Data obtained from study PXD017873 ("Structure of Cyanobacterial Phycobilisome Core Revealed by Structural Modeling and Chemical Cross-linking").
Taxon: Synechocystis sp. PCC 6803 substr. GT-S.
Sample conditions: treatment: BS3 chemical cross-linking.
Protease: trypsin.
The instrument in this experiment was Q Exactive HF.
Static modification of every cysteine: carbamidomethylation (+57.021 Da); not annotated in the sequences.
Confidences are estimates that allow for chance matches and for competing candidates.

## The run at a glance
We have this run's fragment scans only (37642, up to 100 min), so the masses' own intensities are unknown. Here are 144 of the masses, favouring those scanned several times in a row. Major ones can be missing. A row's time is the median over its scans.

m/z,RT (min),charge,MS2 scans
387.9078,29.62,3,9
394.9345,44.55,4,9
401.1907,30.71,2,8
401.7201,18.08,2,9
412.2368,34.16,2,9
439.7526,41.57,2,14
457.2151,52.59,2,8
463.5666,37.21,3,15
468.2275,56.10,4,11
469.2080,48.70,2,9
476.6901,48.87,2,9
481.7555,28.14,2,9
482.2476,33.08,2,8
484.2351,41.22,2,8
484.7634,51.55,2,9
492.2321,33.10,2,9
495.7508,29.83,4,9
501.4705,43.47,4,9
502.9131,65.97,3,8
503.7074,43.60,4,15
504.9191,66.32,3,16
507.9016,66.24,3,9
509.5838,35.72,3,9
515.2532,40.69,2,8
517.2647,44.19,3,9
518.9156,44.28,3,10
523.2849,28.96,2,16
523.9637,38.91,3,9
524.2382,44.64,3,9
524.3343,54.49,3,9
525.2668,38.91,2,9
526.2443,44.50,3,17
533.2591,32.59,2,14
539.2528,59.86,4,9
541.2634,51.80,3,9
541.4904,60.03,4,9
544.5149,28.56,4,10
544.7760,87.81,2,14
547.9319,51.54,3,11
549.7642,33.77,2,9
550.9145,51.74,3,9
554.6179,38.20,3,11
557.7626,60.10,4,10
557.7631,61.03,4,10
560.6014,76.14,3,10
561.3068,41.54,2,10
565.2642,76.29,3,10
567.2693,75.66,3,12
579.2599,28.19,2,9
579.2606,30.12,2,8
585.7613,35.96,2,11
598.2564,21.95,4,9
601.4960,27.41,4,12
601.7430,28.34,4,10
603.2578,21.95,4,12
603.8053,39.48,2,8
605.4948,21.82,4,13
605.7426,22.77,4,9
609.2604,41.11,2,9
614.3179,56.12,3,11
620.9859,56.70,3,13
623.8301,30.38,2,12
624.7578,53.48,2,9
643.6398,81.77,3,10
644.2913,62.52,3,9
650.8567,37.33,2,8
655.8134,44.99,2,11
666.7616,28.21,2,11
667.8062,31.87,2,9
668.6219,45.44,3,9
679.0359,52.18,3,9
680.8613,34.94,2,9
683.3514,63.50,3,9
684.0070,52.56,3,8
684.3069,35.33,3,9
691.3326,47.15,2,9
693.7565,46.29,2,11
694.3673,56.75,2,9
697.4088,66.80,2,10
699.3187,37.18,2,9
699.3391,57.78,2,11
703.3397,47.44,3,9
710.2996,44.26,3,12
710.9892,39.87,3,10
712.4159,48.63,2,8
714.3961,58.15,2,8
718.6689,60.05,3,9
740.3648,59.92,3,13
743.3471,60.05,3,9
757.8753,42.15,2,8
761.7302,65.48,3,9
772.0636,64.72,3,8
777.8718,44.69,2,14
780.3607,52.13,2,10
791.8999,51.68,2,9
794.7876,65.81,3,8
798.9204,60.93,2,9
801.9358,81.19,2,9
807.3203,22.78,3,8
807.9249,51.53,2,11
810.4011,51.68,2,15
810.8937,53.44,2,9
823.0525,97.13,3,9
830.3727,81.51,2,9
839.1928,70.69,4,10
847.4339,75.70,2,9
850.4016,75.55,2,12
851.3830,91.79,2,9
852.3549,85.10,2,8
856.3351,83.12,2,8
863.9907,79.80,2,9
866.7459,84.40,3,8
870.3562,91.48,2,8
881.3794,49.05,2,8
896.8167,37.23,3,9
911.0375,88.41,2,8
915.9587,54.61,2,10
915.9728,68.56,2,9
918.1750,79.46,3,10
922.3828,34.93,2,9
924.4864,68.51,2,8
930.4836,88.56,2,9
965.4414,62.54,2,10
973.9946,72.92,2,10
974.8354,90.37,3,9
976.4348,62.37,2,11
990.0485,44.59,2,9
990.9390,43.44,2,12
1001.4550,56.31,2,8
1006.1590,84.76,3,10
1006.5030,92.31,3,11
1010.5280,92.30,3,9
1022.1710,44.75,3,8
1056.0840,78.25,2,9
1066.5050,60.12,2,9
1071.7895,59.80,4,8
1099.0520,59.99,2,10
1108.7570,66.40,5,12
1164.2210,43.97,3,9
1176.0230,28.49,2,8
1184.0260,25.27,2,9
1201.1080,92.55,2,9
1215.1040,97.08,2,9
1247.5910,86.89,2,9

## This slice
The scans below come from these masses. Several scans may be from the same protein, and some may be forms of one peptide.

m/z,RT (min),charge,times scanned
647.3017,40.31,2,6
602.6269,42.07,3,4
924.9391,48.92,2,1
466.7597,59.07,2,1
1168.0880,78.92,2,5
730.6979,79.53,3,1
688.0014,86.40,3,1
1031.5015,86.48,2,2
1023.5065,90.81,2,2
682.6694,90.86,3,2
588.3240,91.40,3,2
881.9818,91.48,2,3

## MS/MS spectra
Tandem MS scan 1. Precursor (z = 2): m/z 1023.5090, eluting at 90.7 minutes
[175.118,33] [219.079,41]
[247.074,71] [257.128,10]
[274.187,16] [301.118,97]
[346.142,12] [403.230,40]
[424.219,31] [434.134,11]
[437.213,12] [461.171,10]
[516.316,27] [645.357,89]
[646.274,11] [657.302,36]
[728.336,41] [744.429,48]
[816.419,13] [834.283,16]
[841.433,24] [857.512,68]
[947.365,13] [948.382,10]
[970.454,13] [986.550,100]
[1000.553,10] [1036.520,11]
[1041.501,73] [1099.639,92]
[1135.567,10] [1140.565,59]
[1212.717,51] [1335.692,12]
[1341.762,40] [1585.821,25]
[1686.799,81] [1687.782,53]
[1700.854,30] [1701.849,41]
Peak labels: y1 +R = 175.12; y2 +V = 274.19; y3 +E = 403.23; y4 +L = 516.32; y5 +E = 645.36; y6 +V = 744.43; y7 +L = 857.51; y8 +E = 986.55; y9 +L = 1099.64; y10 +L = 1212.72; y11 +E = 1341.76; y13 +DE = 1585.82; y14 +D = 1700.85; b2 +DM = 247.07; b3 +V = 346.14; b4 +D = 461.17; b7 +DEE = 834.28; b8 +L = 947.37; a2 = 219.08; y14 isotope = 1701.85
Shortlist:
  DMVDDEELLELVELEVR (confidence 0.90)
Protein: Elongation factor Tu (tuf, P74227)

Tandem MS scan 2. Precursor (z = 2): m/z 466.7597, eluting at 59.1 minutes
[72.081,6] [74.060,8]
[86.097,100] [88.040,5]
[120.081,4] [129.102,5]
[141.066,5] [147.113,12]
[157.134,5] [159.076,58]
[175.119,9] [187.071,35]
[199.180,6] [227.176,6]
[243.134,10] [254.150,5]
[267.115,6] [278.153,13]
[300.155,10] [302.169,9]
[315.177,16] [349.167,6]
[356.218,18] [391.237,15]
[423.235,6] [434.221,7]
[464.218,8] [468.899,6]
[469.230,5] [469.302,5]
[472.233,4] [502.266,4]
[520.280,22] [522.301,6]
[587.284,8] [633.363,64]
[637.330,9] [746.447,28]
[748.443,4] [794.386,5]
Peak labels: y1 +K = 147.11; y2 +M = 278.15; y3 +L = 391.24; y4 +E = 520.28; y5 +L = 633.36; y6 +I = 746.45; b2 +DA = 187.07; b3 +I = 300.16; y1-H2O = 129.10; y4-H2O = 502.27; a1 = 88.04; a2 = 159.08; int(IL-CO) = 199.18; int(IL) = 227.18; int(LE) = 243.13; int(ILE) = 356.22; int(ILEL) = 469.30; imm(L/I) = 86.10
Shortlist:
  DAILELMK (confidence 0.99)
Protein: Elongation factor Tu (tuf, P74227)

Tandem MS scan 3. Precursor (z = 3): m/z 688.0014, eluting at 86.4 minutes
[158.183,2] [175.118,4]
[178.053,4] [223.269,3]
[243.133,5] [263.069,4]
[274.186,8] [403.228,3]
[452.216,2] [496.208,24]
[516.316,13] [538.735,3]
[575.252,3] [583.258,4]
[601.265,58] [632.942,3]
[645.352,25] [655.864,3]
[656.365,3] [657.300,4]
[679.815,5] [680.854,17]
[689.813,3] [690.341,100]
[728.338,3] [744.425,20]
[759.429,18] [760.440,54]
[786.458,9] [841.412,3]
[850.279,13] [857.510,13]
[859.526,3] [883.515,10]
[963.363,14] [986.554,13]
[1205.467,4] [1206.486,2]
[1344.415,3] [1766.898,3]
Against scan 1, the neutral mass is about 15.98 Da heavier. Shared peaks include that scan's y1, y2, y3, y4, y5, y6, y7 and y8. Shifted by that mass: scan 1's b7 to 850.28, b8 to 963.36.
Peak labels: y1 +R = 175.12; y2 +V = 274.19; y3 +E = 403.23; y4 +L = 516.32; y5 +E = 645.35; y6 +V = 744.43; y7 +L = 857.51; y8 +E = 986.55; b2 +DM[+15.9949] = 263.07; b7 = 850.28; b8 +L = 963.36; b10 +LE = 1205.47
Shortlist:
  DM[+15.9949]VDDEELLELVELEVR (confidence 0.99)
Protein: Elongation factor Tu (tuf, P74227)

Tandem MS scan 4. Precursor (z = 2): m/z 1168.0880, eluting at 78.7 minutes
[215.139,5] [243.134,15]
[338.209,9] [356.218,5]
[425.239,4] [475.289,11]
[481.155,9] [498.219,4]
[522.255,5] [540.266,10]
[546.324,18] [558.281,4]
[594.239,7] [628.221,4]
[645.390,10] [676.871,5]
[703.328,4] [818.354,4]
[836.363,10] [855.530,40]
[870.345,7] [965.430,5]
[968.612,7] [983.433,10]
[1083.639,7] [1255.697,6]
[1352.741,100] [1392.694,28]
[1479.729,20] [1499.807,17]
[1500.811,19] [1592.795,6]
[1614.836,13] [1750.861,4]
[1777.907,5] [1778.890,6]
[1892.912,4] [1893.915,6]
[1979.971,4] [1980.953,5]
Peak labels: y5 = 475.29; y6 +A = 546.32; y7 +V = 645.39; y9 +PI = 855.53; y10 +I = 968.61; y11 +D = 1083.64; y13 +GD = 1255.70; y14 +P = 1352.74; y14^2 = 676.87; y15 +F = 1499.81; y16 +D = 1614.84; y17 +Y = 1777.91; y18 +D = 1892.91; y19 +S = 1979.97; b2 +EL = 243.13; b3 +L = 356.22; b5 +SD = 558.28; b7 +YD = 836.36; b8 +F = 983.43; b3-H2O = 338.21; b4-H2O = 425.24; b5-H2O = 540.27; b6-H2O = 703.33; b7-H2O = 818.35; b8-H2O = 965.43; a2 = 215.14; int(SDYD) = 481.16; int(PGDDI) = 498.22; y15 isotope = 1500.81; y18 isotope = 1893.92
Shortlist:
  ELLSDYDFPGDDIPIVAGSALK (confidence 0.99)
Protein: Elongation factor Tu (tuf, P74227)

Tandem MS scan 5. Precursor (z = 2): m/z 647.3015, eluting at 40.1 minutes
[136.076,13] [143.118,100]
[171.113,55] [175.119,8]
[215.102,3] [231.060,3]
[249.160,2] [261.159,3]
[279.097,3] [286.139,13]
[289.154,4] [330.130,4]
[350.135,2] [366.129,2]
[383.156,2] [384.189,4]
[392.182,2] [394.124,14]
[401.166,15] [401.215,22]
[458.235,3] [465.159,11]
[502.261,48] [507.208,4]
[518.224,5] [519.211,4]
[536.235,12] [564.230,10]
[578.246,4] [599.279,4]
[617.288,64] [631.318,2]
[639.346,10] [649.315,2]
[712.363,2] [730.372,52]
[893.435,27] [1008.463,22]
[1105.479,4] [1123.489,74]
Peak labels: y1 +R = 175.12; y3 +PE = 401.22; y4 +T = 502.26; y5 +D = 617.29; y6 +I = 730.37; y7 +Y = 893.44; y8 +D = 1008.46; y9 +D = 1123.49; b2 +AV = 171.11; b3 +D = 286.14; b4 +D = 401.17; b5 +Y = 564.23; y3-NH3 = 384.19; y5-H2O = 599.28; y6-H2O = 712.36; y9-H2O = 1105.48; b4-H2O = 383.16; a2 = 143.12; a5 = 536.24; int(VD) = 215.10; int(DD) = 231.06; int(DY) = 279.10; int(VDD) = 330.13; int(DYI) = 392.18; int(DDY) = 394.12; int(DDYI) = 507.21; imm(Y) = 136.08
Shortlist:
  AVDDYIDTPER (confidence 0.99)
Protein: Elongation factor Tu (tuf, P74227)

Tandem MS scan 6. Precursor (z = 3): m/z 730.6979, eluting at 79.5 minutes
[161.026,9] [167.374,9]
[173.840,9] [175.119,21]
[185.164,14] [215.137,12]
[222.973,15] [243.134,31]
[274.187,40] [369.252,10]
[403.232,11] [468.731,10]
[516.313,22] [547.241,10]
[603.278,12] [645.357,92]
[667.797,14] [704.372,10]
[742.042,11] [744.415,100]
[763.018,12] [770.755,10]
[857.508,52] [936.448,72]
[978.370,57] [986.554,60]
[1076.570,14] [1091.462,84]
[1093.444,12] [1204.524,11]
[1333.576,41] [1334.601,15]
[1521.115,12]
Against scan 3, this peptide measures about 128.09 Da heavier. Shared peaks include that scan's y1, y2, y3, y4, y5, y6, y7 and y8. Shifted by that mass: scan 3's b7 to 978.37 (b8 here), b8 to 1091.46 (b9 here), b10 to 1333.58 (b11 here).
Peak labels: y1 +R = 175.12; y2 +V = 274.19; y3 +E = 403.23; y4 +L = 516.31; y5 +E = 645.36; y6 +V = 744.42; y7 +L = 857.51; y8 +E = 986.55; b8 = 978.37; b9 +L = 1091.46; b10 +L = 1204.52; b11 +E = 1333.58; int(EL-CO) = 215.14; int(EL) = 243.13
Shortlist:
  KDM[+15.9949]VDDEELLELVELEVR (confidence 0.99)
Protein: Elongation factor Tu (tuf, P74227)

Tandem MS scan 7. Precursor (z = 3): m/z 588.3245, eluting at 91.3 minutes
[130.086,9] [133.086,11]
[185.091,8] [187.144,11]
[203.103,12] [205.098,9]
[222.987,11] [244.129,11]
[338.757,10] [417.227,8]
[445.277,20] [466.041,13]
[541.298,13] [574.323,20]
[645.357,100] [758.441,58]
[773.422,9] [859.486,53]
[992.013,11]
Peak labels: y5 = 445.28; y6 +E = 574.32; y7 +A = 645.36; y8 +L = 758.44; y9 +T = 859.49; b2 +TT = 203.10; b4 +LT = 417.23; y1-NH3 = 130.09; b2-H2O = 185.09; b6-H2O = 541.30; int(TAA) = 244.13
Shortlist:
  TTLTAAITMTLAELGGAK (confidence 0.90)
Protein: Elongation factor Tu (tuf, P74227)

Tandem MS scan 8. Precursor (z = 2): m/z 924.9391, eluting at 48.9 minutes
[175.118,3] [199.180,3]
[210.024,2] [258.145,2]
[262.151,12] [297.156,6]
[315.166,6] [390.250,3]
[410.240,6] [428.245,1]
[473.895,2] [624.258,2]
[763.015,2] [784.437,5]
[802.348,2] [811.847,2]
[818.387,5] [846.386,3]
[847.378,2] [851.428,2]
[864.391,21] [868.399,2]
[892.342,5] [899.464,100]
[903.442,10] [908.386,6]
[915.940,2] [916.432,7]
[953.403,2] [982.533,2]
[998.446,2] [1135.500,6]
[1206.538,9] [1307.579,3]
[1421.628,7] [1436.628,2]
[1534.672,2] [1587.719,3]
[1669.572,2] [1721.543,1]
Peak labels: y1 +R = 175.12; y2 +S = 262.15; y8 = 998.45; y9 +H = 1135.50; y10 +A = 1206.54; y11 +T = 1307.58; y12 +N = 1421.63; y14^2 +TI = 818.39; b3 +[+43.0058]-GIT = 315.17; b4 +I = 428.25; b8 = 851.43; b14 = 1587.72; b3-H2O = 297.16; b4-H2O = 410.24; precursor-H2O^2 = 915.94; precursor-NH3^2 = 916.43
Shortlist:
  [+43.0058]-GITINTAHVEYETDSR (confidence 0.80)
Protein: Elongation factor Tu (tuf, P74227), if the peptide is right

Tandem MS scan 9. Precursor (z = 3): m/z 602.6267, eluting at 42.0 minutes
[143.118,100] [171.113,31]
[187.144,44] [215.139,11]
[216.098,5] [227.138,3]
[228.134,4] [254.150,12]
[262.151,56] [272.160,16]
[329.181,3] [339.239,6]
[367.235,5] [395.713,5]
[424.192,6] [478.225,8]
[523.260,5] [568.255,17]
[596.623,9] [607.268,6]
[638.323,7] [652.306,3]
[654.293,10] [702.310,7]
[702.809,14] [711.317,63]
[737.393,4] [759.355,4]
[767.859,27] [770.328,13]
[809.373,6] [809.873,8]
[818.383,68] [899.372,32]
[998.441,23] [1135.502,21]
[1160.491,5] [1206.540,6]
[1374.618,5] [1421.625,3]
Peak labels: y2 +SR = 262.15; y4 +TD = 478.23; y5 +E = 607.27; y6 +Y = 770.33; y7 +E = 899.37; y8 +V = 998.44; y9 +H = 1135.50; y9^2 = 568.26; y10 +A = 1206.54; y11^2 +T = 654.29; y12 +N = 1421.63; y12^2 = 711.32; y13^2 +I = 767.86; y14^2 +T = 818.38; b2 +GI = 171.11; b3 +T = 272.16; y12-H2O^2 = 702.31; y12-NH3^2 = 702.81; y14-H2O^2 = 809.37; y14-NH3^2 = 809.87; b3-H2O = 254.15; b4-H2O = 367.24; b8-H2O^2 = 395.71; a2 = 143.12; precursor-H2O^3 = 596.62; int(IT-CO) = 187.14; int(IT) = 215.14; int(NT) = 216.10; int(IN) = 228.13; int(TIN) = 329.18; int(NTAH) = 424.19
Shortlist:
  GITINTAHVEYETDSR (confidence 0.99)
Protein: Elongation factor Tu (tuf, P74227)

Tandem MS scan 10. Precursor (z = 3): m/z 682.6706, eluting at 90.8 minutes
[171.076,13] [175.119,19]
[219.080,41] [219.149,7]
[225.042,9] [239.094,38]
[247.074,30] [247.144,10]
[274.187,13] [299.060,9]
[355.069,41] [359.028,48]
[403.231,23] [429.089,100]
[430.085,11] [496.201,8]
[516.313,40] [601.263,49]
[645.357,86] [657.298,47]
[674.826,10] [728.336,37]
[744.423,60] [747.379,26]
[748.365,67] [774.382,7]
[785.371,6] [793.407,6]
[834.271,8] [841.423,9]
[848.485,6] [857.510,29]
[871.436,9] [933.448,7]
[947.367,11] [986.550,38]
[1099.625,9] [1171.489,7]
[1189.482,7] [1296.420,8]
The same neutral mass as scan 1, at another charge and at about the same time. The peaks in common include scan 1's y2, y3, y4, y5, y6, y7, y8 and y9.
Peak labels: y1 +R = 175.12; y2 +V = 274.19; y3 +E = 403.23; y4 +L = 516.31; y5 +E = 645.36; y6 +V = 744.42; y7 +L = 857.51; y8 +E = 986.55; y9 +L = 1099.63; y13^2 = 793.41; b2 +DM = 247.07; b7 = 834.27; b8 +L = 947.37; b10 +LE = 1189.48; b10-H2O = 1171.49; a2 = 219.08
Shortlist:
  DMVDDEELLELVELEVR (confidence 0.99)
Protein: Elongation factor Tu (tuf, P74227)

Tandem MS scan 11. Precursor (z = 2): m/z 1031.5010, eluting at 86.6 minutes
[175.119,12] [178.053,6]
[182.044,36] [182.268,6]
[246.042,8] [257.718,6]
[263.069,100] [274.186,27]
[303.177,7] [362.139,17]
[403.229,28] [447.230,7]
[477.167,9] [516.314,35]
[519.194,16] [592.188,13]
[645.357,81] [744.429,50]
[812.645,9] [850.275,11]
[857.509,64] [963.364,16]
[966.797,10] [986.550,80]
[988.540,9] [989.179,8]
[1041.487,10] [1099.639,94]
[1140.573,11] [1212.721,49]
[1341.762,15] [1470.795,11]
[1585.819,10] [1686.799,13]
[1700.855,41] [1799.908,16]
The same neutral mass as scan 3, in a different charge state and at about the same time. Recurring here: scan 3's y1, y2, y3, y4, y5, y6, y7 and y8.
Peak labels: y1 +R = 175.12; y2 +V = 274.19; y3 +E = 403.23; y4 +L = 516.31; y5 +E = 645.36; y6 +V = 744.43; y7 +L = 857.51; y8 +E = 986.55; y9 +L = 1099.64; y10 +L = 1212.72; y11 +E = 1341.76; y12 +E = 1470.80; y13 +D = 1585.82; y14 +D = 1700.86; y15 +V = 1799.91; b2 +DM[+15.9949] = 263.07; b3 +V = 362.14; b4 +D = 477.17; b5 +D = 592.19; b7 +EE = 850.28; b8 +L = 963.36
Shortlist:
  DM[+15.9949]VDDEELLELVELEVR (confidence 0.99)
Protein: Elongation factor Tu (tuf, P74227)

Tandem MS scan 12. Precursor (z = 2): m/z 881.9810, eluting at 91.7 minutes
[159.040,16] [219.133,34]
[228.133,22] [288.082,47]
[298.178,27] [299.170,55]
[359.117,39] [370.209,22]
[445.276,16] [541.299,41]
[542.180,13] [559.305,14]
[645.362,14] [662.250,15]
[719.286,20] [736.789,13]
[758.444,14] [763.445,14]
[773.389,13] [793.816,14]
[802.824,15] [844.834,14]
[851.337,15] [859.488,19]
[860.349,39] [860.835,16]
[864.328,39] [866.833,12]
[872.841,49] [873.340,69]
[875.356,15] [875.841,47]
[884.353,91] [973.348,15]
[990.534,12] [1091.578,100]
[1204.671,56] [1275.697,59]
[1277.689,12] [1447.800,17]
Same neutral mass as scan 7, in a different charge state and at about the same time. Shared peaks include scan 7's y5, y7, y8 and y9.
Peak labels: y5 = 445.28; y7 +AE = 645.36; y8 +L = 758.44; y9 +T = 859.49; y10 +M = 990.53; y11 +T = 1091.58; y12 +I = 1204.67; y13 +A = 1275.70; y15 +TA = 1447.80; b6 = 559.31; b3-H2O = 298.18; b6-H2O = 541.30; int(LGG) = 228.13; int(LGGA) = 299.17
Shortlist:
  TTLTAAITMTLAELGGAK (confidence 0.99)
Protein: Elongation factor Tu (tuf, P74227)

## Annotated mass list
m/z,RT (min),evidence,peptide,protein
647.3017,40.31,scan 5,AVDDYIDTPER,tuf
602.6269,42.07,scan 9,GITINTAHVEYETDSR,tuf
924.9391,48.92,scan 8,[+43.0058]-GITINTAHVEYETDSR (uncertain),"tuf, if the peptide is right"
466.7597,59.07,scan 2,DAILELMK,tuf
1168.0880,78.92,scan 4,ELLSDYDFPGDDIPIVAGSALK,tuf
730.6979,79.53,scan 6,KDM[+15.9949]VDDEELLELVELEVR,tuf
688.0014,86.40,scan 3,DM[+15.9949]VDDEELLELVELEVR,tuf
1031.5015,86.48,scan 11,DM[+15.9949]VDDEELLELVELEVR,tuf
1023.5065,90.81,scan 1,DMVDDEELLELVELEVR,tuf
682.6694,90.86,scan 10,DMVDDEELLELVELEVR,tuf
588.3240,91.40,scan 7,TTLTAAITMTLAELGGAK,tuf
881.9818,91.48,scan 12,TTLTAAITMTLAELGGAK,tuf

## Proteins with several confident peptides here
- Scans 1, 2, 3, 4, 5, 6, 7, 9, 10, 11 and 12: 7 peptides of Elongation factor Tu (tuf, P74227). These scans cover residues 26-43, 60-75, 138-177 and 187-205 of its 399 residues. Scan 8 may belong here too.